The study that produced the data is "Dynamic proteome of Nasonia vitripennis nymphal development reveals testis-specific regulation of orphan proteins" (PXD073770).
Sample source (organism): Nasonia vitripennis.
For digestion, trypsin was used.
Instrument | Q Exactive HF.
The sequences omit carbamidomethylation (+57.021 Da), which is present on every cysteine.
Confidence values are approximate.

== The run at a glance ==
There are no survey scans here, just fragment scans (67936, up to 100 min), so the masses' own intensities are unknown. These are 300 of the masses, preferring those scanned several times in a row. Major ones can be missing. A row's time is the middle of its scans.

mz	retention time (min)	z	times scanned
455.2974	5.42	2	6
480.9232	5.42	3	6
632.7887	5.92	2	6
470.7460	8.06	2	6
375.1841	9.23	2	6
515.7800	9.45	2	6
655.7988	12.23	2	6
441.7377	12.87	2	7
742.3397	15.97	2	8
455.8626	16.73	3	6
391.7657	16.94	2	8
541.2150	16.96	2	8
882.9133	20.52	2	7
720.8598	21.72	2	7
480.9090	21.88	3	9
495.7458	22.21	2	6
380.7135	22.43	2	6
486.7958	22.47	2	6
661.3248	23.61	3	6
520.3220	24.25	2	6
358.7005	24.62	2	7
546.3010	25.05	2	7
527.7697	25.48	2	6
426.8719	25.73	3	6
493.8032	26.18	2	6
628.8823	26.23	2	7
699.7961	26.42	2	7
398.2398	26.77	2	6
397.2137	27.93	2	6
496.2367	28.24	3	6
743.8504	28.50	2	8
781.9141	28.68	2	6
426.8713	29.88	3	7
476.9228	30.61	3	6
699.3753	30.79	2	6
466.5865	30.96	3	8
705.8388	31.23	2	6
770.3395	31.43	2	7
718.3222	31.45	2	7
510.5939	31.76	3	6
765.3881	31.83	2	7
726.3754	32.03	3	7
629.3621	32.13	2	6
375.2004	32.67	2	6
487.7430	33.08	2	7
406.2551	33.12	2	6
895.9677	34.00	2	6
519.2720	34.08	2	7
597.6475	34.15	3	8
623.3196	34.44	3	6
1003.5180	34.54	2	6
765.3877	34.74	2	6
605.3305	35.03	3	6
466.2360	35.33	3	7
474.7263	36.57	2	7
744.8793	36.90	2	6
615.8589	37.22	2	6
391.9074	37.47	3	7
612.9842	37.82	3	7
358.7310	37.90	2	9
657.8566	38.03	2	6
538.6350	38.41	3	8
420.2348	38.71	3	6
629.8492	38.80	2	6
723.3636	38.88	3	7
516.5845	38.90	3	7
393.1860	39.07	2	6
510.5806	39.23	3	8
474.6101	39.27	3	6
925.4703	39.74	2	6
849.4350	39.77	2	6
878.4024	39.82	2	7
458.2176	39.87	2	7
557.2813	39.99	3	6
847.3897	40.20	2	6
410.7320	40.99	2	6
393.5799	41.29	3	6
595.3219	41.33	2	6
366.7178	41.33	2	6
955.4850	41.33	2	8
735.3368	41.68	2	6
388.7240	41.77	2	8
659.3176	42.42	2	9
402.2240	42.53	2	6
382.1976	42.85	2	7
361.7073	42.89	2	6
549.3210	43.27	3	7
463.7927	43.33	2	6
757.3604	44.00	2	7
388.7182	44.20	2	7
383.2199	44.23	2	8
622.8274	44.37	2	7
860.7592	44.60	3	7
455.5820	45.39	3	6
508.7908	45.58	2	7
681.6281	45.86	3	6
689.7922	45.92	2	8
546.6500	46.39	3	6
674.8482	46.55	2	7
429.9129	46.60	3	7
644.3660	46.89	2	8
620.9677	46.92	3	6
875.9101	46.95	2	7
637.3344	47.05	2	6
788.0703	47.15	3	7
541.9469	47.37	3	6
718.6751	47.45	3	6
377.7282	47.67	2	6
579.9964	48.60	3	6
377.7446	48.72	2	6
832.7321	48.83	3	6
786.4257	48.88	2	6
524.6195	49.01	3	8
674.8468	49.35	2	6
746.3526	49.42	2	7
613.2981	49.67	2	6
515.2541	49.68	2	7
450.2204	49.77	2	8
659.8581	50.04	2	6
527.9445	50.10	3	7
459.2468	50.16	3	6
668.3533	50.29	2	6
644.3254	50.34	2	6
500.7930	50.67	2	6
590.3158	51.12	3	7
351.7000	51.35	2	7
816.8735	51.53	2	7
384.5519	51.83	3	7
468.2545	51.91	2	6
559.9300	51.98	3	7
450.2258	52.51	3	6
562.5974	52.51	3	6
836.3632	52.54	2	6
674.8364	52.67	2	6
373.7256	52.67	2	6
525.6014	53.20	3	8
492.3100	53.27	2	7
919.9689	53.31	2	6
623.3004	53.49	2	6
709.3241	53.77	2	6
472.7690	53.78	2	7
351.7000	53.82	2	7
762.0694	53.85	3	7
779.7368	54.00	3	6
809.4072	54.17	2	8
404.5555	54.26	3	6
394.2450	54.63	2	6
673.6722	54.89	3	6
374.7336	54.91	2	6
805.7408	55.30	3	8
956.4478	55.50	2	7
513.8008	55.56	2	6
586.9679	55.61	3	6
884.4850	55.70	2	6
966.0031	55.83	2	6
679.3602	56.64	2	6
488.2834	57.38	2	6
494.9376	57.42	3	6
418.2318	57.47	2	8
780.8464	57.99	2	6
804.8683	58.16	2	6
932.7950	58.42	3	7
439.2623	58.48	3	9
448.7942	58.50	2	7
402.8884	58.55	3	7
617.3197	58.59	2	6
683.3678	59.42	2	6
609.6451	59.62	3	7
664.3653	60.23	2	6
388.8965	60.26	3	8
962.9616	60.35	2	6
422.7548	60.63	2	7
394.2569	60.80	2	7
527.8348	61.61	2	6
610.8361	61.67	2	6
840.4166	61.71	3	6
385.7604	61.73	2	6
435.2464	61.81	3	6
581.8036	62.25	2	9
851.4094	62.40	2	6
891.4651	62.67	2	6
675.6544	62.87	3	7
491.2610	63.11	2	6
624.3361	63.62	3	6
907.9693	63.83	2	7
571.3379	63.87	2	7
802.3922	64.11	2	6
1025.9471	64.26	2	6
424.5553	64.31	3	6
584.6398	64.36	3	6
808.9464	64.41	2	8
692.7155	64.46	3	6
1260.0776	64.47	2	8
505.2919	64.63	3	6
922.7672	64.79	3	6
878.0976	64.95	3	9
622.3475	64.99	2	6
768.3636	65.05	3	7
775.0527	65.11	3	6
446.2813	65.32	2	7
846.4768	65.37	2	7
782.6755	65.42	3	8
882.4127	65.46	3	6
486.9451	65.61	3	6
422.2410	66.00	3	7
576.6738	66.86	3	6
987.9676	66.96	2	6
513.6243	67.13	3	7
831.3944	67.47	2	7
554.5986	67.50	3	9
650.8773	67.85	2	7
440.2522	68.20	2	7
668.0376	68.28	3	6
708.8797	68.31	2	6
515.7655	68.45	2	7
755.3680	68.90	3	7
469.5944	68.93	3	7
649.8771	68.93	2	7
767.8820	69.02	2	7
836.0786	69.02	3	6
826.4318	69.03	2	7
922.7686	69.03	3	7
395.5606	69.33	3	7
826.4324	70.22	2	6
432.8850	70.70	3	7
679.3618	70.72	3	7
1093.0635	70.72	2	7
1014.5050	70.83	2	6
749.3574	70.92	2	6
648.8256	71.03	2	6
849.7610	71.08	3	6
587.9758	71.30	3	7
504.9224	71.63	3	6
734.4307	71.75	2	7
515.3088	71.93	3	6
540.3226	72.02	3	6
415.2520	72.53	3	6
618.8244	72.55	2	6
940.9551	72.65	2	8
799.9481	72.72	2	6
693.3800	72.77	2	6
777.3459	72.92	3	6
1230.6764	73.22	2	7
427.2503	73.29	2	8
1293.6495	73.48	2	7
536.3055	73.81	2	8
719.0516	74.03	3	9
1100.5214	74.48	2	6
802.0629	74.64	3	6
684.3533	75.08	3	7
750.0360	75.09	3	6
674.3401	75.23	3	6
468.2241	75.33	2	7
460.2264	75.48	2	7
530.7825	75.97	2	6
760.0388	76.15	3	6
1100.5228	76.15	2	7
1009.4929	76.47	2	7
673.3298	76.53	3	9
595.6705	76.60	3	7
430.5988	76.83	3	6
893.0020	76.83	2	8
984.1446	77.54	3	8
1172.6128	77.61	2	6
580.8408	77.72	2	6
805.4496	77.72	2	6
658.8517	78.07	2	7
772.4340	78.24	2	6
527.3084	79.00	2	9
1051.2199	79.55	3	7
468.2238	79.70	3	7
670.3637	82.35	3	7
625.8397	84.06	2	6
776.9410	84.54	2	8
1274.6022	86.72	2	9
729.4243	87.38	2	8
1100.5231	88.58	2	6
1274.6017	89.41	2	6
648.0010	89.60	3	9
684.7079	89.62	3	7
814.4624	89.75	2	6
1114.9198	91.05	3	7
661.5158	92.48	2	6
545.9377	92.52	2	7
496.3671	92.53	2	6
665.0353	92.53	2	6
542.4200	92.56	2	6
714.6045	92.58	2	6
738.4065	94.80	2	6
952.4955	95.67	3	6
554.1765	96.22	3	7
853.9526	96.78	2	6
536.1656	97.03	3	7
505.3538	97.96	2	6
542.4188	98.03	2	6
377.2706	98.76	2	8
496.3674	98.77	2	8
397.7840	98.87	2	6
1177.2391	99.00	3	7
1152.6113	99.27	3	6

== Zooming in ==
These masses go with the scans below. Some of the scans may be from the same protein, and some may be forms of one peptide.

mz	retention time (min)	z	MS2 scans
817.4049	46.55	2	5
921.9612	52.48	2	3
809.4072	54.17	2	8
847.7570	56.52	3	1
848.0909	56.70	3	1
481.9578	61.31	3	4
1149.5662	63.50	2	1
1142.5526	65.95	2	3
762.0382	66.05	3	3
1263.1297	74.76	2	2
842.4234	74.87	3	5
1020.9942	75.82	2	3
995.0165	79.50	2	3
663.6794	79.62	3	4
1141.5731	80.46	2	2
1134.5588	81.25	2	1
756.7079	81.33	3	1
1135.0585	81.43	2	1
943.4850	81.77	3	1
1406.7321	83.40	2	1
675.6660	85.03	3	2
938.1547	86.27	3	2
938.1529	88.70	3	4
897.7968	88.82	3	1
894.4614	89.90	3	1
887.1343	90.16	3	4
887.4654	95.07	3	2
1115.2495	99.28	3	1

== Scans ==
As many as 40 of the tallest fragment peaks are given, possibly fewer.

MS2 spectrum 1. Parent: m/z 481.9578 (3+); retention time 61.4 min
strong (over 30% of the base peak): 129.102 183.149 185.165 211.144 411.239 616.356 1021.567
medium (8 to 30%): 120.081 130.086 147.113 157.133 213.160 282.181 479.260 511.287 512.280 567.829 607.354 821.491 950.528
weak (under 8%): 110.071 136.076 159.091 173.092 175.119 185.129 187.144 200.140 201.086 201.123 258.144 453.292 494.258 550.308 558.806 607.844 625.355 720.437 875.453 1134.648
Proposed sequence: LVPLAETIKGFQK (very strong)
From: ATP synthase subunit beta (A0A7M6UFJ1)
Labelled peaks: immonium F = 120.08, y1-H2O = 129.10, y1-NH3 = 130.09, y1 = 147.11, int(LA-CO) = 157.13, int(AE-CO) = 173.09, int(PL-CO) = 183.15, int(LA) = 185.13, a2 = 185.17, int(AE) = 201.09, int(PL) = 211.14, b2 = 213.16, y2-NH3 = 258.14, int(PLA) = 282.18, y11+++ = 411.24, y4 = 479.26, y9++ = 511.29, y10++ = 567.83, y5 = 607.35, y11-NH3++ = 607.84, y11++ = 616.36, int(PLAETI) = 625.36, y6 = 720.44, y7 = 821.49, y8 = 950.53, y9 = 1021.57, y10 = 1134.65

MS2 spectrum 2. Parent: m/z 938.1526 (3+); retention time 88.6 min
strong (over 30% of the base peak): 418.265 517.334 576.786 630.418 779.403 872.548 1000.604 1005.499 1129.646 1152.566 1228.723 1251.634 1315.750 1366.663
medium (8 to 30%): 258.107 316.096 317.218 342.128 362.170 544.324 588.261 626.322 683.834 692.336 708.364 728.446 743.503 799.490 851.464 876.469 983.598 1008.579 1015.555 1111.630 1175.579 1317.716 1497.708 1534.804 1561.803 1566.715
Proposed sequence: LASIHADAPEFVDMSVEQEILVTGIK (very strong)
From: ATP synthase subunit beta (A0A7M6UFJ1)
Labelled peaks: int(EQ) = 258.11, y3 = 317.22, int(FVD) = 362.17, y4 = 418.27, y5 = 517.33, b11++ = 576.79, int(PEFVD) = 588.26, b12++ = 626.32, y6 = 630.42, b13++ = 683.83, b7 = 708.36, y7 = 743.50, b8 = 779.40, y8 = 872.55, y9 = 1000.60, b10 = 1005.50, y10-H2O = 1111.63, y10 = 1129.65, b11 = 1152.57, y11 = 1228.72, b12 = 1251.63, y12 = 1315.75, b13 = 1366.66, b14 = 1497.71, y14 = 1561.80, b15-H2O = 1566.72

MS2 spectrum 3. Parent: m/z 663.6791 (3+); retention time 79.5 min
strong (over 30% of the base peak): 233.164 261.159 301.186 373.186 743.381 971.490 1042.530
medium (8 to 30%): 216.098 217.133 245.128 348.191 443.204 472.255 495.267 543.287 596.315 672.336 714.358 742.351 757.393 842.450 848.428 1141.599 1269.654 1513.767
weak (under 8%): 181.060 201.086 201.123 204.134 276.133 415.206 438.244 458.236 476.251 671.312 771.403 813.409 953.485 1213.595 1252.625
Proposed sequence: FLSQPFQVAEVFTGHPGK (very strong)
From: ATP synthase subunit beta (A0A7M6UFJ1)
Labelled peaks: int(AE) = 201.09, int(LS) = 201.12, y2 = 204.13, int(SQ) = 216.10, int(PF-CO) = 217.13, a2 = 233.16, int(PF) = 245.13, b2 = 261.16, int(FQ) = 276.13, y3 = 301.19, b3 = 348.19, int(QPF) = 373.19, y4 = 438.24, int(FTGH) = 443.20, b4-H2O = 458.24, int(PFQV) = 472.26, b4 = 476.25, y5 = 495.27, y6 = 596.32, int(PFQVAE) = 672.34, y7 = 743.38, y14++ = 757.39, y8 = 842.45, b7 = 848.43, y9-H2O = 953.49, y9 = 971.49, y10 = 1042.53, y11 = 1141.60, y12-NH3 = 1252.63, y12 = 1269.65, y14 = 1513.77

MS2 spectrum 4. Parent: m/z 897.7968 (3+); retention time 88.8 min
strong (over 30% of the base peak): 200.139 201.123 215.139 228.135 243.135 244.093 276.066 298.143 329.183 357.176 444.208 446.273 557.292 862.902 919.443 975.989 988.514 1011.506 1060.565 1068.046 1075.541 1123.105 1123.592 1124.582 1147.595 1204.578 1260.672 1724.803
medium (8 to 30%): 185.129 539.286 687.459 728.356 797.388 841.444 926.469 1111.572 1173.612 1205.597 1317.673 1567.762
Proposed sequence: SLQDIIAILGM(+31.99)DELSEEDKLTVAR (moderate)
From: ATP synthase subunit beta (A0A7M6UFJ1), if the peptide is right
Labelled peaks: int(IA) = 185.13, b2 = 201.12, int(LT) = 215.14, int(EL) = 243.14, int(QD) = 244.09, b3 = 329.18, int(LQD) = 357.18, b4 = 444.21, y4 = 446.27, b5-H2O = 539.29, b5 = 557.29, y6 = 687.46, y15++ = 862.90, y16++ = 919.44, y17++ = 975.99, y18++ = 1011.51, y9 = 1060.57, y19++ = 1068.05, y20++ = 1124.58, y10 = 1147.60, y11 = 1260.67, y15 = 1724.80

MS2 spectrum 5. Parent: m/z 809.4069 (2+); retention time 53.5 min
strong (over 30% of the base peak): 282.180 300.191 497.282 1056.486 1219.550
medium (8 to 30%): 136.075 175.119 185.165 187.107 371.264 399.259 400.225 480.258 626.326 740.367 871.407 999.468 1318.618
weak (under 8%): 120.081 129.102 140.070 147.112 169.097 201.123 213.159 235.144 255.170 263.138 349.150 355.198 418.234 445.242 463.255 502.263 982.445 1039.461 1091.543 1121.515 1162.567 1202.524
Proposed sequence: VSLVYGQMNEPPGAR (very strong)
From: ATP synthase subunit beta (A0A7M6UFJ1)
Labelled peaks: immonium Y = 136.08, b2-H2O = 169.10, y1 = 175.12, int(LV-CO) = 185.17, b2 = 187.11, int(SL) = 201.12, int(LV) = 213.16, int(VY-CO) = 235.14, int(VY) = 263.14, b3-H2O = 282.18, b3 = 300.19, int(YGQ) = 349.15, a4 = 371.26, b4 = 399.26, y4 = 400.23, int(SLVY) = 463.26, y5-NH3 = 480.26, y5 = 497.28, y6 = 626.33, y7 = 740.37, y8 = 871.41, y9-NH3 = 982.45, y9 = 999.47, y10-NH3 = 1039.46, y10 = 1056.49, y11-NH3 = 1202.52, y11 = 1219.55, y12 = 1318.62

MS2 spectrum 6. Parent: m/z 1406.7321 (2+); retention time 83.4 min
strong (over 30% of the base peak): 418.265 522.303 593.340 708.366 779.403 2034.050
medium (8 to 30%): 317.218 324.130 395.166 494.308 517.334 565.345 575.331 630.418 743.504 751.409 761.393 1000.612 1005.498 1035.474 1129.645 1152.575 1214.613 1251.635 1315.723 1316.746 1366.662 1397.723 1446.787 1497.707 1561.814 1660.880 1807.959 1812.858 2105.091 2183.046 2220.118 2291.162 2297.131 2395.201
Same neutral mass as scan 2, in a different charge state, but 5 min earlier. Recurring here: that scan's y3, y4, y5, y6, y7, y9, y10 and y14.
Proposed sequence: LASIHADAPEFVDMSVEQEILVTGIK (very strong)
From: ATP synthase subunit beta (A0A7M6UFJ1)
Labelled peaks: y3 = 317.22, int(HAD) = 324.13, int(HADA) = 395.17, y4 = 418.27, a5 = 494.31, y5 = 517.33, b5 = 522.30, a6 = 565.35, b6-H2O = 575.33, b6 = 593.34, y6 = 630.42, b7 = 708.37, y7 = 743.50, a8 = 751.41, b8-H2O = 761.39, b8 = 779.40, y9 = 1000.61, b10 = 1005.50, b19++ = 1035.47, y10 = 1129.65, b11 = 1152.58, y22++ = 1214.61, b12 = 1251.64, b13 = 1366.66, parent-H2O++ = 1397.72, y13 = 1446.79, b14 = 1497.71, y14 = 1561.81, y15 = 1660.88, y16 = 1807.96, b17 = 1812.86, y18 = 2034.05, y19 = 2105.09, b20 = 2183.05, y20 = 2220.12, y21 = 2291.16, b22 = 2395.20

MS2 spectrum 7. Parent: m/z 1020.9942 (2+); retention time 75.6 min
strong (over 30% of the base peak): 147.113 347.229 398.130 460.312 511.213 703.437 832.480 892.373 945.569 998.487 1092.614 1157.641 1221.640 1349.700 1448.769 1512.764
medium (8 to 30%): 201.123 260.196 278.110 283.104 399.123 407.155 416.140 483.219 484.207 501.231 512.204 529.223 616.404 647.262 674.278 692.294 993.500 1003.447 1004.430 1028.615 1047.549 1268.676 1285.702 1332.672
Proposed sequence: EGNDLYQEM(+15.99)IESGVISLK (very strong)
From: ATP synthase subunit beta (A0A7M6UFJ1)
Labelled peaks: y1 = 147.11, int(IS) = 201.12, y2 = 260.20, b3-H2O = 283.10, y3 = 347.23, b4-H2O = 398.13, b4 = 416.14, y4 = 460.31, a5 = 501.23, b5-H2O = 511.21, b5-NH3 = 512.20, b5 = 529.22, y6 = 616.40, b6-H2O = 674.28, b6 = 692.29, y7 = 703.44, y8 = 832.48, y9 = 945.57, y10 = 1092.61, y11-CH4SO = 1157.64, y11 = 1221.64, y12-CH4SO = 1285.70, y12-NH3 = 1332.67, y12 = 1349.70, y13-CH4SO = 1448.77, y13 = 1512.76

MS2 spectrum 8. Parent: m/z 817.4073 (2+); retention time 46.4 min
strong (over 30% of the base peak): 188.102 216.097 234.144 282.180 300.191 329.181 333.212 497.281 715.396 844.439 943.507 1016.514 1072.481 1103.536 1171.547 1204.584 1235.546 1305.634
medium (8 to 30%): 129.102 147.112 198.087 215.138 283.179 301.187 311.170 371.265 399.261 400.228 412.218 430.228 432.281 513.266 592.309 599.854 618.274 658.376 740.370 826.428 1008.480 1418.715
Proposed sequence: not identified

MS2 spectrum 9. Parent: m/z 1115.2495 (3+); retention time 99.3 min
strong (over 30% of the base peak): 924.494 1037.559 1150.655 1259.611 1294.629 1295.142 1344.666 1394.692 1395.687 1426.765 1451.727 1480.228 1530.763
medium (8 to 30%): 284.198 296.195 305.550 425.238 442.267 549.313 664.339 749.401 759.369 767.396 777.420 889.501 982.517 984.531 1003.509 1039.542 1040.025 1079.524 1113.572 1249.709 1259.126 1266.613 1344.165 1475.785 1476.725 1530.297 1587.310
Proposed sequence: VALTGLTVAEYFRDQ(+0.98)EGQDVLLFIDNIFR (weak) or VALTGLTVAEYFRDQEGQ(+0.98)DVLLFIDNIFR (very weak)
From: ATP synthase subunit beta (A0A7M6UFJ1)
Labelled peaks (first sequence): b3 = 284.20, b5 = 442.27, y4 = 549.31, y5 = 664.34, y6 = 777.42, y7 = 924.49, y8 = 1037.56, y17++ = 1040.03, y18++ = 1113.57, y9 = 1150.66, y10 = 1249.71, y20++ = 1259.61, y21++ = 1295.14, y22++ = 1344.67, y24++ = 1451.73, y12-NH3 = 1475.79, y25++ = 1480.23, y26++ = 1530.76, y27++ = 1587.31

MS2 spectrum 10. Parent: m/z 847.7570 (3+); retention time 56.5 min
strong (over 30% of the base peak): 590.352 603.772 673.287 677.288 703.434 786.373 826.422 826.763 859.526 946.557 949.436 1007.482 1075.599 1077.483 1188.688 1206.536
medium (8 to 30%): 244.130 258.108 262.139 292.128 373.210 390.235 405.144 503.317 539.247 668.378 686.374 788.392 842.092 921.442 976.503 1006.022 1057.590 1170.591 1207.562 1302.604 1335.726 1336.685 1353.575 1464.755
Proposed sequence: TREGNDLYQEM(+15.99)IESGVISLKDK (very strong)
From: ATP synthase subunit beta (A0A7M6UFJ1)
Labelled peaks: y2-H2O = 244.13, int(QE) = 258.11, y2 = 262.14, int(YQ) = 292.13, y3-NH3 = 373.21, y3 = 390.24, int(QEM(+15.99)) = 405.14, y4 = 503.32, b9++ = 539.25, y5 = 590.35, b10++ = 603.77, b6 = 673.29, b11++ = 677.29, y6 = 703.43, b7 = 786.37, y14-NH3++ = 788.39, parent-CH4SO+++ = 826.42, parent-CH4SO+++ iso1 = 826.76, y8 = 859.53, a8 = 921.44, y9 = 946.56, b8 = 949.44, y10-H2O = 1057.59, y10 = 1075.60, b9 = 1077.48, y11 = 1188.69, b10 = 1206.54, y12 = 1335.73, b11 = 1353.58, y13 = 1464.76

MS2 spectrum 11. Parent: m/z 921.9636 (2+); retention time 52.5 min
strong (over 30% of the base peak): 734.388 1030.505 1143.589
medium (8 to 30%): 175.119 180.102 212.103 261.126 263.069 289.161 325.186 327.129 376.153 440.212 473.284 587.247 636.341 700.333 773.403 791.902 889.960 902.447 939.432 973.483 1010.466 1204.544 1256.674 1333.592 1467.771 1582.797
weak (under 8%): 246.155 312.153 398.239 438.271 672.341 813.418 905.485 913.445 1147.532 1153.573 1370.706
Proposed sequence: IM(+15.99)DPNIIGAEHYNIAR (very strong)
From: ATP synthase subunit beta (A0A7M6UFJ1)
Labelled peaks: y1 = 175.12, int(PN) = 212.10, y2 = 246.16, b2 = 261.13, int(M(+15.99)D) = 263.07, b3-CH4SO = 312.15, int(PNI) = 325.19, int(DPN) = 327.13, b3 = 376.15, int(PNII) = 438.27, int(DPNI) = 440.21, y4 = 473.28, b5 = 587.25, y5 = 636.34, a6 = 672.34, b6 = 700.33, y13++ = 734.39, y6 = 773.40, y14++ = 791.90, b7 = 813.42, parent-CH4SO++ = 889.96, y7 = 902.45, parent-NH3++ = 913.45, y8 = 973.48, y9 = 1030.51, y10 = 1143.59, y11 = 1256.67, y12 = 1370.71, y13 = 1467.77, y14 = 1582.80
Likely interfering peptide: VLNAIEGHAPFQYDNR [z=2] - y2 = 289.16, b4 = 398.24, b9 = 905.49, y7 = 939.43, y8 = 1010.47, y9 = 1147.53, y10 = 1204.54, y11 = 1333.59

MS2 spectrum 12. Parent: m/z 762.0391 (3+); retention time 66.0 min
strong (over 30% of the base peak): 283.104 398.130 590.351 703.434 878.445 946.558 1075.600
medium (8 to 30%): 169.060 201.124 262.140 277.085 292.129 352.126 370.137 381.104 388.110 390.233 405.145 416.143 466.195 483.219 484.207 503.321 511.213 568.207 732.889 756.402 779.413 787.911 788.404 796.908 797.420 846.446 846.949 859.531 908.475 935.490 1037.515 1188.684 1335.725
Against scan 7, the neutral mass is about 243.12 Da heavier. Recurring here: that scan's b4. Moved by the same mass: that scan's y1 to 390.23 (y3 here), y2 to 503.32 (y4 here), y3 to 590.35 (y5 here), y4 to 703.43 (y6 here), y6 to 859.53 (y8 here).
Proposed sequence: EGNDLYQEM(+15.99)IESGVISLKDK (very strong)
From: ATP synthase subunit beta (A0A7M6UFJ1)
Labelled peaks: b2-H2O = 169.06, int(IS) = 201.12, y2 = 262.14, int(EM(+15.99)) = 277.09, b3-H2O = 283.10, int(YQ) = 292.13, y3 = 390.23, b4-H2O = 398.13, int(QEM(+15.99)) = 405.15, b4 = 416.14, y4 = 503.32, b5-H2O = 511.21, int(YQEM(+15.99)) = 568.21, y5 = 590.35, y6 = 703.43, y13++ = 732.89, y14-H2O++ = 787.91, y14-NH3++ = 788.40, y14++ = 796.91, y15-CH4SO++ = 846.45, y15-CH4SO++ iso1 = 846.95, y8 = 859.53, y15++ = 878.45, y9 = 946.56, y10 = 1075.60, y11 = 1188.68, y12 = 1335.73

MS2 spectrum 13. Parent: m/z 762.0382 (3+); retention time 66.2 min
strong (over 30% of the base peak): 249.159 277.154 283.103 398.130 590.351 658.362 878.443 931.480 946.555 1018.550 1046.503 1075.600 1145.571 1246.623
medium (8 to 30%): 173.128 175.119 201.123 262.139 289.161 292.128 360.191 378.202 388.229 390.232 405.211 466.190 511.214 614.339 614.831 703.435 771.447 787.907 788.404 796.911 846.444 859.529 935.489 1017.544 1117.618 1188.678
The same precursor as scan 12 and at about the same time. The peaks in common include that scan's y5, y6, y8, y9, y10, y11, y14++ and y15++.
Proposed sequence: EGNDLYQEM(+15.99)IESGVISLKDK (very strong)
From: ATP synthase subunit beta (A0A7M6UFJ1)
Labelled peaks: int(IS-CO) = 173.13, int(IS) = 201.12, int(LY-CO) = 249.16, y2 = 262.14, int(LY) = 277.15, b3-H2O = 283.10, int(YQ) = 292.13, y3 = 390.23, b4-H2O = 398.13, int(LYQ) = 405.21, b5-H2O = 511.21, y5 = 590.35, y6 = 703.44, y14-H2O++ = 787.91, y14-NH3++ = 788.40, y14++ = 796.91, y15-CH4SO++ = 846.44, y8 = 859.53, y15++ = 878.44, y9 = 946.56, y10 = 1075.60, y11 = 1188.68

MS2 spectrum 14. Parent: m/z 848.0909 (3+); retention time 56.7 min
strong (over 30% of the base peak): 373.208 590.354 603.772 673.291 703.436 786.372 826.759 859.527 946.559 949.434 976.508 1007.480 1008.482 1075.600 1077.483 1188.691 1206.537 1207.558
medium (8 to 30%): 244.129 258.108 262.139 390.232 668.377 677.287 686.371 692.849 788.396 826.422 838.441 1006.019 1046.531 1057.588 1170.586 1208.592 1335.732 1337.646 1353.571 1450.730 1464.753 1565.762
Proposed sequence: TREGNDLYQEM(+15.99)IESGVISLKDK selected as M+1 (very strong)
From: ATP synthase subunit beta (A0A7M6UFJ1)
Labelled peaks: y2-H2O = 244.13, int(QE) = 258.11, y2 = 262.14, y3-NH3 = 373.21, y3 = 390.23, y5 = 590.35, b10++ = 603.77, b6 = 673.29, b11++ = 677.29, y6 = 703.44, b7 = 786.37, y14-NH3++ = 788.40, parent-CH4SO+++ = 826.42, parent-CH4SO+++ iso1 = 826.76, y8 = 859.53, y9 = 946.56, b8 = 949.43, y10-H2O = 1057.59, y10 = 1075.60, b9 = 1077.48, y11 = 1188.69, b10 = 1206.54, y12 = 1335.73, b11 = 1353.57, y13 = 1464.75

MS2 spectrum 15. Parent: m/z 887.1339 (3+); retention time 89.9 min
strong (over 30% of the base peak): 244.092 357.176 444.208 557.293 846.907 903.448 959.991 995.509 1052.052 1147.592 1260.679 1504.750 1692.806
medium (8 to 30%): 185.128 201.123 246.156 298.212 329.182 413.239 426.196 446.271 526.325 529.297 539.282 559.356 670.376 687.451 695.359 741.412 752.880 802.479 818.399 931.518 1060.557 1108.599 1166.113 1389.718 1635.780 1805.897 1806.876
Proposed sequence: SLQDIIAILGMDELSEEDKLTVAR (very strong)
From: ATP synthase subunit beta (A0A7M6UFJ1)
Labelled peaks: int(IA) = 185.13, b2 = 201.12, int(QD) = 244.09, y2 = 246.16, int(IIA) = 298.21, b3 = 329.18, int(LQD) = 357.18, int(DIIA) = 413.24, b4-H2O = 426.20, b4 = 444.21, y4 = 446.27, a5 = 529.30, b5-H2O = 539.28, b5 = 557.29, y5 = 559.36, b6 = 670.38, y6 = 687.45, y12++ = 695.36, b7 = 741.41, y13++ = 752.88, y7 = 802.48, y14++ = 818.40, y15++ = 846.91, y16++ = 903.45, y8 = 931.52, y17++ = 959.99, y18++ = 995.51, y19++ = 1052.05, y9 = 1060.56, y20++ = 1108.60, y10 = 1147.59, y21++ = 1166.11, y11 = 1260.68, y12 = 1389.72, y13 = 1504.75, y14 = 1635.78, y15 = 1692.81, y16 = 1805.90

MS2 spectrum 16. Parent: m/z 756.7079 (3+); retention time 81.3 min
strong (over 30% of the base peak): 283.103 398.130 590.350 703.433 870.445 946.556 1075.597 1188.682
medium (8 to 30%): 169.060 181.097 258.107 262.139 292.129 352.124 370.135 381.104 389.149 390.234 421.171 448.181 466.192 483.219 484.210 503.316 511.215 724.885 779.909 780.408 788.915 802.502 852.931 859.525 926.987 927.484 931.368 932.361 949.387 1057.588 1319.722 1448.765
Relative to scan 13, this peptide measures about 15.99 Da lighter. The peaks in common include that scan's y2, y3, y5, y6, y8, y9, y10 and y11. Shifted by that mass, divided by the ion's charge: that scan's y14++ to 788.92, y15++ to 870.45.
Proposed sequence: EGNDLYQEMIESGVISLKDK (very strong)
From: ATP synthase subunit beta (A0A7M6UFJ1)
Labelled peaks: b2-H2O = 169.06, int(QE) = 258.11, y2 = 262.14, b3-H2O = 283.10, int(YQ) = 292.13, int(QEM) = 389.15, y3 = 390.23, b4-H2O = 398.13, int(YQE) = 421.17, y4 = 503.32, b5-H2O = 511.22, y5 = 590.35, y6 = 703.43, y13++ = 724.89, y14-H2O++ = 779.91, y14-NH3++ = 780.41, y14++ = 788.92, y7 = 802.50, y8 = 859.53, y15++ = 870.45, y16++ = 926.99, y16++ iso1 = 927.48, b8-NH3 = 932.36, y9 = 946.56, b8 = 949.39, y10-H2O = 1057.59, y10 = 1075.60, y11 = 1188.68, y12 = 1319.72, y13 = 1448.77

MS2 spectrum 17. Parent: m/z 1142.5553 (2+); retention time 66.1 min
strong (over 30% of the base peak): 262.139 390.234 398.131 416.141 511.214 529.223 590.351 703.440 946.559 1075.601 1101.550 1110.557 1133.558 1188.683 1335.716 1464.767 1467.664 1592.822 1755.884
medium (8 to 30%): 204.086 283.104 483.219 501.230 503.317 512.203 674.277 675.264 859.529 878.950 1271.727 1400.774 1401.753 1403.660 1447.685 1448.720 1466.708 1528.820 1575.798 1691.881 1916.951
Same neutral mass as scan 12, at another charge and at about the same time. Recurring here: scan 12's y4, y5, y6, y8, y9, y10, y11 and y12.
Proposed sequence: EGNDLYQEM(+15.99)IESGVISLKDK (very strong)
From: ATP synthase subunit beta (A0A7M6UFJ1)
Labelled peaks: y2 = 262.14, b3-H2O = 283.10, y3 = 390.23, b4-H2O = 398.13, b4 = 416.14, a5 = 501.23, y4 = 503.32, b5-H2O = 511.21, b5-NH3 = 512.20, b5 = 529.22, y5 = 590.35, b6-H2O = 674.28, b6-NH3 = 675.26, y6 = 703.44, y8 = 859.53, y9 = 946.56, y10 = 1075.60, parent-CH4SO++ = 1110.56, parent-H2O++ = 1133.56, y11 = 1188.68, y12-CH4SO = 1271.73, y12 = 1335.72, y13 = 1464.77, y14-CH4SO = 1528.82, y14-NH3 = 1575.80, y14 = 1592.82, y15-CH4SO = 1691.88, y15 = 1755.88

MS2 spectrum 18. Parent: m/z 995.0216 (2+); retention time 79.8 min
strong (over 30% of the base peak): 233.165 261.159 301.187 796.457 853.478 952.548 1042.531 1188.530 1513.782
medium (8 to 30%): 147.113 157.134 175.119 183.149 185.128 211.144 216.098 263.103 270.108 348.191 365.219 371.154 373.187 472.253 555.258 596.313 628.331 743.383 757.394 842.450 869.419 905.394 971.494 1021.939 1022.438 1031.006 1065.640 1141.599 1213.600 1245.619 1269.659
Same neutral mass as scan 3, at another charge and at about the same time. The peaks in common include that scan's y7, y8, y9, y10, y11, y12, y14 and y14++.
Proposed sequence: FLSQPFQVAEVFTGHPGK (strong)
From: ATP synthase subunit beta (A0A7M6UFJ1)
Labelled peaks: y1 = 147.11, int(SQ) = 216.10, a2 = 233.17, b2 = 261.16, y3 = 301.19, b3 = 348.19, int(QPF) = 373.19, int(PFQV) = 472.25, y6 = 596.31, y7 = 743.38, y14++ = 757.39, y8 = 842.45, y9 = 971.49, y10 = 1042.53, y11 = 1141.60, y12 = 1269.66, y14 = 1513.78

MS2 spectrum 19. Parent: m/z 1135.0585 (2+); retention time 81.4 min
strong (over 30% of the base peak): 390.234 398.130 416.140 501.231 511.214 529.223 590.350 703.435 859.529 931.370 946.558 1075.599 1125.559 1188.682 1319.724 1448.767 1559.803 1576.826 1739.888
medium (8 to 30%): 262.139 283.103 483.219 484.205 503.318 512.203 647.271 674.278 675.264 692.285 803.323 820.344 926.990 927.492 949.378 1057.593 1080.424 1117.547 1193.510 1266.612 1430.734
Proposed sequence: EGNDLYQEMIESGVISLKDK selected as M+1 (very strong)
From: ATP synthase subunit beta (A0A7M6UFJ1)
Labelled peaks: y2 = 262.14, b3-H2O = 283.10, y3 = 390.23, b4-H2O = 398.13, b4 = 416.14, a5 = 501.23, y4 = 503.32, b5-H2O = 511.21, b5-NH3 = 512.20, b5 = 529.22, y5 = 590.35, b6-H2O = 674.28, b6-NH3 = 675.26, b6 = 692.29, y6 = 703.44, b7-NH3 = 803.32, b7 = 820.34, y8 = 859.53, y16++ = 926.99, y16++ iso1 = 927.49, b8-H2O = 931.37, y9 = 946.56, y10-H2O = 1057.59, y10 = 1075.60, b9 = 1080.42, parent-H2O++ = 1125.56, y11 = 1188.68, b10 = 1193.51, y12 = 1319.72, y13 = 1448.77, y14-NH3 = 1559.80, y14 = 1576.83, y15 = 1739.89

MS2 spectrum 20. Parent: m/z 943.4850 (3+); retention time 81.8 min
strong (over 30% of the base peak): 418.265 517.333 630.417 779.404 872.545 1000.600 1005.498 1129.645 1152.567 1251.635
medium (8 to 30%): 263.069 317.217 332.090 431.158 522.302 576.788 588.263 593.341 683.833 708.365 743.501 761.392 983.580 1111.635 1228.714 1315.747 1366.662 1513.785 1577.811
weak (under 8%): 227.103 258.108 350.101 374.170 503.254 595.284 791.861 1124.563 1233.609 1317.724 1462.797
Compared with scan 6, this peptide measures about 15.98 Da heavier. The peaks in common include scan 6's b13, y3, y4, y5, y6, y7, y9 and y10. Moved by the same mass: scan 6's y14 to 1577.81.
Proposed sequence: LASIHADAPEFVDM(+15.99)SVEQEILVTGIK (very strong)
From: ATP synthase subunit beta (A0A7M6UFJ1)
Labelled peaks: int(PE) = 227.10, int(EQ) = 258.11, int(DM(+15.99)) = 263.07, y3 = 317.22, int(DM(+15.99)S-H2O) = 332.09, int(DM(+15.99)S) = 350.10, int(PEF) = 374.17, y4 = 418.27, b10++ = 503.25, y5 = 517.33, b5 = 522.30, b11++ = 576.79, int(PEFVD) = 588.26, b6 = 593.34, y6 = 630.42, b13++ = 683.83, b7 = 708.37, y7 = 743.50, b8-H2O = 761.39, b8 = 779.40, b15-H2O++ = 791.86, y8 = 872.55, y9-NH3 = 983.58, y9 = 1000.60, b10 = 1005.50, y10-H2O = 1111.64, y10 = 1129.65, b11 = 1152.57, y11 = 1228.71, b12 = 1251.64, y12 = 1315.75, b13 = 1366.66, y14 = 1577.81

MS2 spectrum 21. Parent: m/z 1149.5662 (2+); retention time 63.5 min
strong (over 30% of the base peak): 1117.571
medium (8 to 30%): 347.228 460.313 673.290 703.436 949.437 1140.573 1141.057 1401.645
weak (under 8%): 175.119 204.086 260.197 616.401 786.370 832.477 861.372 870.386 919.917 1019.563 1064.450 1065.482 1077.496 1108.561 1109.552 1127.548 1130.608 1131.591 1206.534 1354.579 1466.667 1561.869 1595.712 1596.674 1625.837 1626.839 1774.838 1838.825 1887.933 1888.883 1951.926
Compared with scan 10, this peptide measures about 243.13 Da lighter. Shared peaks include scan 10's b6, b7, b8, b9 and b10. Shifted by that mass: that scan's y5 to 347.23 (y3 here), y6 to 460.31 (y4 here), y8 to 616.40 (y6 here), y9 to 703.44 (y7 here), y10 to 832.48 (y8 here).
Proposed sequence: TREGNDLYQEM(+15.99)IESGVISLK (very strong)
From: ATP synthase subunit beta (A0A7M6UFJ1)
Labelled peaks: y2 = 260.20, y3 = 347.23, y4 = 460.31, y6 = 616.40, b6 = 673.29, y7 = 703.44, b7 = 786.37, y8 = 832.48, b15-H2O++ = 861.37, b15++ = 870.39, b16++ = 919.92, b8 = 949.44, b9 = 1077.50, parent-CH4SO++ = 1117.57, parent-H2O++ = 1140.57, parent-NH3++ = 1141.06, b10 = 1206.53, b12 = 1466.67, b13 = 1595.71, y14 = 1625.84, y14 iso1 = 1626.84, b16 = 1838.83, b17 = 1951.93

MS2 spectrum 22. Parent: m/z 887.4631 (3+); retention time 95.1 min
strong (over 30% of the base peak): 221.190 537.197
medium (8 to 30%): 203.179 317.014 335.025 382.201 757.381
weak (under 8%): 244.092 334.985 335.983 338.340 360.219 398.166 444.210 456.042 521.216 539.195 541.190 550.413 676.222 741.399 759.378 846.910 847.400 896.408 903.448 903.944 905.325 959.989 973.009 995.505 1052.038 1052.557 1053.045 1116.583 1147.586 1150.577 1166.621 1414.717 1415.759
Proposed sequence: SLQDIIAILGMDELSEEDKLTVAR selected as M+1 (very weak) or SLQ(+0.98)DIIAILGMDELSEEDKLTVAR (very weak)
From: ATP synthase subunit beta (A0A7M6UFJ1), if the peptide is right
Labelled peaks (first sequence): b4 = 444.21, y15++ = 846.91, y16++ = 903.45, y16++ iso1 = 903.94, y17++ = 959.99, y18++ = 995.51, y19++ = 1052.04, y10 = 1147.59

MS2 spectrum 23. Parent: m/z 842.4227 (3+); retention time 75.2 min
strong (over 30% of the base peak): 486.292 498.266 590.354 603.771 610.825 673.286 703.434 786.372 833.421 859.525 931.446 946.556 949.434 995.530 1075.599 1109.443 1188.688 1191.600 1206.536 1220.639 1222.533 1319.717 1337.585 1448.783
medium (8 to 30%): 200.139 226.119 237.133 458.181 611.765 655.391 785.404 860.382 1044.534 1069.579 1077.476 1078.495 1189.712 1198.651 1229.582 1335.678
Compared with scan 10, this peptide measures about 16.00 Da lighter. Shared peaks include scan 10's b10, b10++, y5, y6, y8, y9, y10 and y11. Shifted by that mass: scan 10's b11 to 1337.59, y12 to 1319.72, y13 to 1448.78.
Proposed sequence: TREGNDLYQEMIESGVISLKDK (very strong)
From: ATP synthase subunit beta (A0A7M6UFJ1)
Labelled peaks: y4-NH3 = 486.29, y5 = 590.35, b10++ = 603.77, b6 = 673.29, y6 = 703.43, b7 = 786.37, y8 = 859.53, y9 = 946.56, b8 = 949.43, y10 = 1075.60, y11 = 1188.69, b10 = 1206.54, y12 = 1319.72, b11 = 1337.59, y13 = 1448.78

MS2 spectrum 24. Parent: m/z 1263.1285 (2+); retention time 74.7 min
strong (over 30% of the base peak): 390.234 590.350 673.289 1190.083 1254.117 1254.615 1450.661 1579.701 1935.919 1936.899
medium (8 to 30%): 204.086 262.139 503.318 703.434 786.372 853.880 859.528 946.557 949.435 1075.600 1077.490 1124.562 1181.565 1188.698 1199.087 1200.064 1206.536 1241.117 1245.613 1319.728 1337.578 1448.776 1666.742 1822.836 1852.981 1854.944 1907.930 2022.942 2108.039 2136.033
The same neutral mass as scan 23, in a different charge state. Recurring here: scan 23's b11, y5, y6, y8, y9, y10, y12 and y13.
Proposed sequence: TREGNDLYQEMIESGVISLKDK (very strong)
From: ATP synthase subunit beta (A0A7M6UFJ1)
Labelled peaks: y2 = 262.14, y3 = 390.23, y4 = 503.32, y5 = 590.35, b6 = 673.29, y6 = 703.43, b7 = 786.37, y8 = 859.53, y9 = 946.56, b8 = 949.44, y10 = 1075.60, b9 = 1077.49, b21-NH3++ = 1181.57, b21++ = 1190.08, b10 = 1206.54, parent-H2O++ = 1254.12, parent-NH3++ = 1254.62, y12 = 1319.73, b11 = 1337.58, y13 = 1448.78, b12 = 1450.66, b13 = 1579.70, b14 = 1666.74, b16 = 1822.84, y16 = 1852.98, b17 = 1935.92, b18 = 2022.94, a19 = 2108.04, b19 = 2136.03

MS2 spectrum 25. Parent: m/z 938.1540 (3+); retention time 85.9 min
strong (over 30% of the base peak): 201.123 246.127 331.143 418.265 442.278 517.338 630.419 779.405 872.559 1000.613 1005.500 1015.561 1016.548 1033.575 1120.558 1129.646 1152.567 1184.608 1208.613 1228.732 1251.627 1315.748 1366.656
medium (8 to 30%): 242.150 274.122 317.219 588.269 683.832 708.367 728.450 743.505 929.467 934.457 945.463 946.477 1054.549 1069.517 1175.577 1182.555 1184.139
The same precursor as scan 2, but 3 min earlier. Shared peaks include scan 2's y5, y6, y7, y8, y9, y10, y11 and y12.
Proposed sequence: LASIHADAPEFVDMSVEQEILVTGIK (very strong)
From: ATP synthase subunit beta (A0A7M6UFJ1)
Labelled peaks: y4-NH3++ = 201.12, y3 = 317.22, y4 = 418.27, y5 = 517.34, int(PEFVD) = 588.27, y6 = 630.42, b13++ = 683.83, b7 = 708.37, y7 = 743.51, b8 = 779.41, y8 = 872.56, y9 = 1000.61, b10 = 1005.50, y10 = 1129.65, b11 = 1152.57, y11 = 1228.73, b12 = 1251.63, y12 = 1315.75, b13 = 1366.66

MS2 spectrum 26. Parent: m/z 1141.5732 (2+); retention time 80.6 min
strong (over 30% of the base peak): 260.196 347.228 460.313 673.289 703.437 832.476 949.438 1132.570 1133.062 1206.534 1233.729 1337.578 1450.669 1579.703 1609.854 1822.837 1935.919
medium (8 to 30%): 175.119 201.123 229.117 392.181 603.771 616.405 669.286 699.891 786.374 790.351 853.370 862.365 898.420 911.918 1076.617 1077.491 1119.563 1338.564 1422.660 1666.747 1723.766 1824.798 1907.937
Relative to scan 21, the neutral mass is about 15.99 Da lighter. The peaks in common include that scan's b9, b10, y2, y3, y4, y6, y7 and y8. Moved by the same mass, divided by the ion's charge: that scan's b12 to 1450.67, b13 to 1579.70, b16 to 1822.84, b16++ to 911.92, b17 to 1935.92.
Proposed sequence: TREGNDLYQEMIESGVISLK (very strong)
From: ATP synthase subunit beta (A0A7M6UFJ1)
Labelled peaks: int(IS) = 201.12, int(DL) = 229.12, y2 = 260.20, y3 = 347.23, int(DLY) = 392.18, y4 = 460.31, b10++ = 603.77, y6 = 616.41, b11++ = 669.29, b6 = 673.29, y7 = 703.44, b7 = 786.37, b13++ = 790.35, y8 = 832.48, b15-H2O++ = 853.37, b16++ = 911.92, b8 = 949.44, y10 = 1076.62, b9 = 1077.49, parent-H2O++ = 1132.57, parent-NH3++ = 1133.06, b10 = 1206.53, b11 = 1337.58, a12 = 1422.66, b12 = 1450.67, b13 = 1579.70, y14 = 1609.85, b14 = 1666.75, b15 = 1723.77, b16 = 1822.84, b17 = 1935.92

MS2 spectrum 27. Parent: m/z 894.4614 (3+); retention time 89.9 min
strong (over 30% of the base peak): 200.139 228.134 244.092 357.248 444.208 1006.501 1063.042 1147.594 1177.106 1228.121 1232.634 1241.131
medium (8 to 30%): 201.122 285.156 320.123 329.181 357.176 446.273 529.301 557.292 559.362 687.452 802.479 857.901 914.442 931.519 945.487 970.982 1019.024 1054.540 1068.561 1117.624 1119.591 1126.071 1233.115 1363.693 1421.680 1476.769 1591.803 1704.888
Compared with scan 15, this peptide measures about 21.98 Da heavier. The peaks in common include that scan's b4, b5, y4, y5, y6, y7, y8 and y10. Moved by the same mass, divided by the ion's charge: scan 15's y15++ to 857.90, y16++ to 914.44, y17++ to 970.98, y18++ to 1006.50, y19++ to 1063.04.
Proposed sequence: SLQDIIAILGMDELSEEDKLTVAR with a sodium ion in place of a proton (+21.982 Da); the site is not settled (strong)
From: ATP synthase subunit beta (A0A7M6UFJ1)
Labelled peaks: b2 = 201.12, int(QD) = 244.09, b3 = 329.18, int(LQD) = 357.18, b4 = 444.21, y4 = 446.27, a5 = 529.30, b5 = 557.29, y5 = 559.36, y6 = 687.45, y7 = 802.48, y15++ = 857.90, y16++ = 914.44, y8 = 931.52, y17++ = 970.98, y18++ = 1006.50, y19-NH3++ = 1054.54, y19++ = 1063.04, y20++ = 1119.59, y10 = 1147.59, y21++ = 1177.11, y22++ = 1241.13, b13 = 1421.68

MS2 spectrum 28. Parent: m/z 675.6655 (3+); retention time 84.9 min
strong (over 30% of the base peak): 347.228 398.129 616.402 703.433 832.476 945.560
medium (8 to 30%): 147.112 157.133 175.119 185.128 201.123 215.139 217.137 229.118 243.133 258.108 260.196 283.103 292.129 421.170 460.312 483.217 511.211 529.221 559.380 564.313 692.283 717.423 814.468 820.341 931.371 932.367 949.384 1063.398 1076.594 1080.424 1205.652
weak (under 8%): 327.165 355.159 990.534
Against scan 7, this peptide measures about 16.00 Da lighter. Shared peaks include that scan's y1, y2, y3, y4, y6, y7, y8 and y9. Shifted by that mass: scan 7's y10 to 1076.59, y11 to 1205.65.
Proposed sequence: EGNDLYQEMIESGVISLK (very strong)
From: ATP synthase subunit beta (A0A7M6UFJ1)
Labelled peaks: y1 = 147.11, int(IS) = 201.12, int(IE-CO) = 215.14, int(DL) = 229.12, int(IE) = 243.13, int(QE) = 258.11, y2 = 260.20, b3-H2O = 283.10, int(YQ) = 292.13, y3 = 347.23, b4-H2O = 398.13, int(YQE) = 421.17, y4 = 460.31, b5-H2O = 511.21, b5 = 529.22, y5 = 559.38, y6 = 616.40, b6 = 692.28, y7 = 703.43, y8-H2O = 814.47, b7 = 820.34, y8 = 832.48, b8-H2O = 931.37, b8-NH3 = 932.37, y9 = 945.56, b8 = 949.38, b9-NH3 = 1063.40, y10 = 1076.59, b9 = 1080.42, y11 = 1205.65

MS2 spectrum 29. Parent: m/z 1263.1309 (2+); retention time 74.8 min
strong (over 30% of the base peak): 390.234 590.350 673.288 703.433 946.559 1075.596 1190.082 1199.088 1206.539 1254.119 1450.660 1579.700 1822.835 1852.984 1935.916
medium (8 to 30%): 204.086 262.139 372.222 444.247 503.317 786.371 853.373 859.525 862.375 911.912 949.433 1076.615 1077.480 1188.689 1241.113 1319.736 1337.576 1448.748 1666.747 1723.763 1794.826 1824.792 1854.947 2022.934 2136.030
The same neutral mass as scan 23, at another charge and at about the same time. The peaks in common include that scan's b11, y5, y6, y8, y9, y10, y11 and y12.
Proposed sequence: TREGNDLYQEMIESGVISLKDK (very strong)
From: ATP synthase subunit beta (A0A7M6UFJ1)
Labelled peaks: y2 = 262.14, y3-H2O = 372.22, y3 = 390.23, int(SLKD) = 444.25, y4 = 503.32, y5 = 590.35, b6 = 673.29, y6 = 703.43, b7 = 786.37, b15-H2O++ = 853.37, y8 = 859.53, b15++ = 862.38, b16++ = 911.91, y9 = 946.56, b8 = 949.43, y10 = 1075.60, b9 = 1077.48, y11 = 1188.69, b21++ = 1190.08, b10 = 1206.54, parent-H2O++ = 1254.12, y12 = 1319.74, b11 = 1337.58, y13 = 1448.75, b12 = 1450.66, b13 = 1579.70, b14 = 1666.75, b15 = 1723.76, a16 = 1794.83, b16 = 1822.84, y16 = 1852.98, b17 = 1935.92, b18 = 2022.93, b19 = 2136.03

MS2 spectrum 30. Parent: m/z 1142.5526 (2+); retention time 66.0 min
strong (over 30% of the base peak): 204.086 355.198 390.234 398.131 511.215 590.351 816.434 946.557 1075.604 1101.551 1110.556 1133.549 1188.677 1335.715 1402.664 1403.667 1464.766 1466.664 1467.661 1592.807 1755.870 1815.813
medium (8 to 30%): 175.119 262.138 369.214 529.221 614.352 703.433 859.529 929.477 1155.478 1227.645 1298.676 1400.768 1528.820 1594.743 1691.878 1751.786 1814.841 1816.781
Same neutral mass as scan 13, at another charge and at about the same time. Shared peaks include that scan's y2, y3, y5, y6, y8, y9, y10 and y11.
Proposed sequence: EGNDLYQEM(+15.99)IESGVISLKDK (very strong)
From: ATP synthase subunit beta (A0A7M6UFJ1)
Labelled peaks: y2 = 262.14, y3 = 390.23, b4-H2O = 398.13, b5-H2O = 511.22, b5 = 529.22, y5 = 590.35, y6 = 703.43, y8 = 859.53, y9 = 946.56, y10 = 1075.60, parent-CH4SO++ = 1110.56, parent-H2O++ = 1133.55, y11 = 1188.68, y12 = 1335.72, y13-CH4SO = 1400.77, y13 = 1464.77, y14-CH4SO = 1528.82, y14 = 1592.81, y15-CH4SO = 1691.88, y15 = 1755.87

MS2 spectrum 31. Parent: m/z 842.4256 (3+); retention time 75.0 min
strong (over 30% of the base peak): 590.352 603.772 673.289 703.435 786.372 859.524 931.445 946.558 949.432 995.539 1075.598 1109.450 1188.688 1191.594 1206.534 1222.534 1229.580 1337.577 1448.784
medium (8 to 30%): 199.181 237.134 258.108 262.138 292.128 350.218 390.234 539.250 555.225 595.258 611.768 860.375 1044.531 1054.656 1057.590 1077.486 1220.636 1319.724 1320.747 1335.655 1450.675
Same neutral mass as scan 29, at another charge and at about the same time. Shared peaks include that scan's y3, y5, y6, y8, y9, y10, y11 and y12.
Proposed sequence: TREGNDLYQEMIESGVISLKDK (very strong)
From: ATP synthase subunit beta (A0A7M6UFJ1)
Labelled peaks: int(QE) = 258.11, y2 = 262.14, int(YQ) = 292.13, y3 = 390.23, b9++ = 539.25, y5 = 590.35, b10-NH3++ = 595.26, b10++ = 603.77, b6 = 673.29, y6 = 703.44, b7 = 786.37, y8 = 859.52, y9 = 946.56, b8 = 949.43, y10-H2O = 1057.59, y10 = 1075.60, b9 = 1077.49, y11 = 1188.69, b10 = 1206.53, y12 = 1319.72, b11 = 1337.58, y13 = 1448.78, b12 = 1450.68

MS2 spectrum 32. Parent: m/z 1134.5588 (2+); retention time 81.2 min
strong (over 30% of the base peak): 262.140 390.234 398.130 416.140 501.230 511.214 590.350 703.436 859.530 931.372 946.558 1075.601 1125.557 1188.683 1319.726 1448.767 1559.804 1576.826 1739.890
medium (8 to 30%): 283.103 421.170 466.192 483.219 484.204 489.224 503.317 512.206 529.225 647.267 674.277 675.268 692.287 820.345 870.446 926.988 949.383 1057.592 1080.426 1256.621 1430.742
The same neutral mass as scan 16, at another charge and at about the same time. The peaks in common include scan 16's y8, y9, y10, y11, y12, y13, y15++ and y16++.
Proposed sequence: EGNDLYQEMIESGVISLKDK (very strong)
From: ATP synthase subunit beta (A0A7M6UFJ1)
Labelled peaks: y2 = 262.14, b3-H2O = 283.10, y3 = 390.23, b4-H2O = 398.13, b4 = 416.14, int(YQE) = 421.17, a5 = 501.23, y4 = 503.32, b5-H2O = 511.21, b5 = 529.23, y5 = 590.35, b6-H2O = 674.28, b6-NH3 = 675.27, b6 = 692.29, y6 = 703.44, b7 = 820.35, y8 = 859.53, y15++ = 870.45, y16++ = 926.99, b8-H2O = 931.37, y9 = 946.56, b8 = 949.38, y10-H2O = 1057.59, y10 = 1075.60, b9 = 1080.43, parent-H2O++ = 1125.56, y11 = 1188.68, y12 = 1319.73, y13-H2O = 1430.74, y13 = 1448.77, y14-NH3 = 1559.80, y14 = 1576.83, y15 = 1739.89

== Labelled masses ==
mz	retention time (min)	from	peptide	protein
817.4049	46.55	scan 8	unassigned	-
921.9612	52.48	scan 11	IM(+15.99)DPNIIGAEHYNIAR	ATP synthase subunit beta (A0A7M6UFJ1)
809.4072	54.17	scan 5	VSLVYGQMNEPPGAR	ATP synthase subunit beta (A0A7M6UFJ1)
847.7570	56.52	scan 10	TREGNDLYQEM(+15.99)IESGVISLKDK	ATP synthase subunit beta (A0A7M6UFJ1)
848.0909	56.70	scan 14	TREGNDLYQEM(+15.99)IESGVISLKDK selected as M+1	ATP synthase subunit beta (A0A7M6UFJ1)
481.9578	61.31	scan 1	LVPLAETIKGFQK	ATP synthase subunit beta (A0A7M6UFJ1)
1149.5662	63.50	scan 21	TREGNDLYQEM(+15.99)IESGVISLK	ATP synthase subunit beta (A0A7M6UFJ1)
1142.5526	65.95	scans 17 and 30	EGNDLYQEM(+15.99)IESGVISLKDK	ATP synthase subunit beta (A0A7M6UFJ1)
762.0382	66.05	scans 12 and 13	EGNDLYQEM(+15.99)IESGVISLKDK	ATP synthase subunit beta (A0A7M6UFJ1)
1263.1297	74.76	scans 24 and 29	TREGNDLYQEMIESGVISLKDK	ATP synthase subunit beta (A0A7M6UFJ1)
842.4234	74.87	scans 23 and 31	TREGNDLYQEMIESGVISLKDK	ATP synthase subunit beta (A0A7M6UFJ1)
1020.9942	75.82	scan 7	EGNDLYQEM(+15.99)IESGVISLK	ATP synthase subunit beta (A0A7M6UFJ1)
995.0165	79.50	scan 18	FLSQPFQVAEVFTGHPGK	ATP synthase subunit beta (A0A7M6UFJ1)
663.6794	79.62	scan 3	FLSQPFQVAEVFTGHPGK	ATP synthase subunit beta (A0A7M6UFJ1)
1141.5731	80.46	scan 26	TREGNDLYQEMIESGVISLK	ATP synthase subunit beta (A0A7M6UFJ1)
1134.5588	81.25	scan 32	EGNDLYQEMIESGVISLKDK	ATP synthase subunit beta (A0A7M6UFJ1)
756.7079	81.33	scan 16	EGNDLYQEMIESGVISLKDK	ATP synthase subunit beta (A0A7M6UFJ1)
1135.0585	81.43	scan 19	EGNDLYQEMIESGVISLKDK selected as M+1	ATP synthase subunit beta (A0A7M6UFJ1)
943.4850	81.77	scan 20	LASIHADAPEFVDM(+15.99)SVEQEILVTGIK	ATP synthase subunit beta (A0A7M6UFJ1)
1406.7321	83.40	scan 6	LASIHADAPEFVDMSVEQEILVTGIK	ATP synthase subunit beta (A0A7M6UFJ1)
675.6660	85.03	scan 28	EGNDLYQEMIESGVISLK	ATP synthase subunit beta (A0A7M6UFJ1)
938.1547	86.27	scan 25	LASIHADAPEFVDMSVEQEILVTGIK	ATP synthase subunit beta (A0A7M6UFJ1)
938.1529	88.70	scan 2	LASIHADAPEFVDMSVEQEILVTGIK	ATP synthase subunit beta (A0A7M6UFJ1)
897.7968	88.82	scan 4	SLQDIIAILGM(+31.99)DELSEEDKLTVAR (uncertain)	ATP synthase subunit beta (A0A7M6UFJ1), if the peptide is right
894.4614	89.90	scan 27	SLQDIIAILGMDELSEEDKLTVAR + a sodium ion in place of a proton (+21.982 Da) (site open)	ATP synthase subunit beta (A0A7M6UFJ1)
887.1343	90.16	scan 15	SLQDIIAILGMDELSEEDKLTVAR	ATP synthase subunit beta (A0A7M6UFJ1)
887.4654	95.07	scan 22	SLQDIIAILGMDELSEEDKLTVAR selected as M+1 (only a guess)	ATP synthase subunit beta (A0A7M6UFJ1), if the peptide is right
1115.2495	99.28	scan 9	VALTGLTVAEYFRDQ(+0.98)EGQDVLLFIDNIFR (site uncertain)	ATP synthase subunit beta (A0A7M6UFJ1)

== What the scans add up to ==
- Scans 1, 2, 3, 5, 6, 7, 9, 10, 11, 12, 13, 14, 15, 16, 17, 18, 19, 20, 21, 23, 24, 25, 26, 27, 28, 29, 30, 31 and 32: 11 peptides of ATP synthase subunit beta (A0A7M6UFJ1). These scans cover residues 154-179, 231-252, 256-270, 273-301, 398-413, 424-447 and 454-484 of its 517 residues. Scans 4 and 22 may belong here too.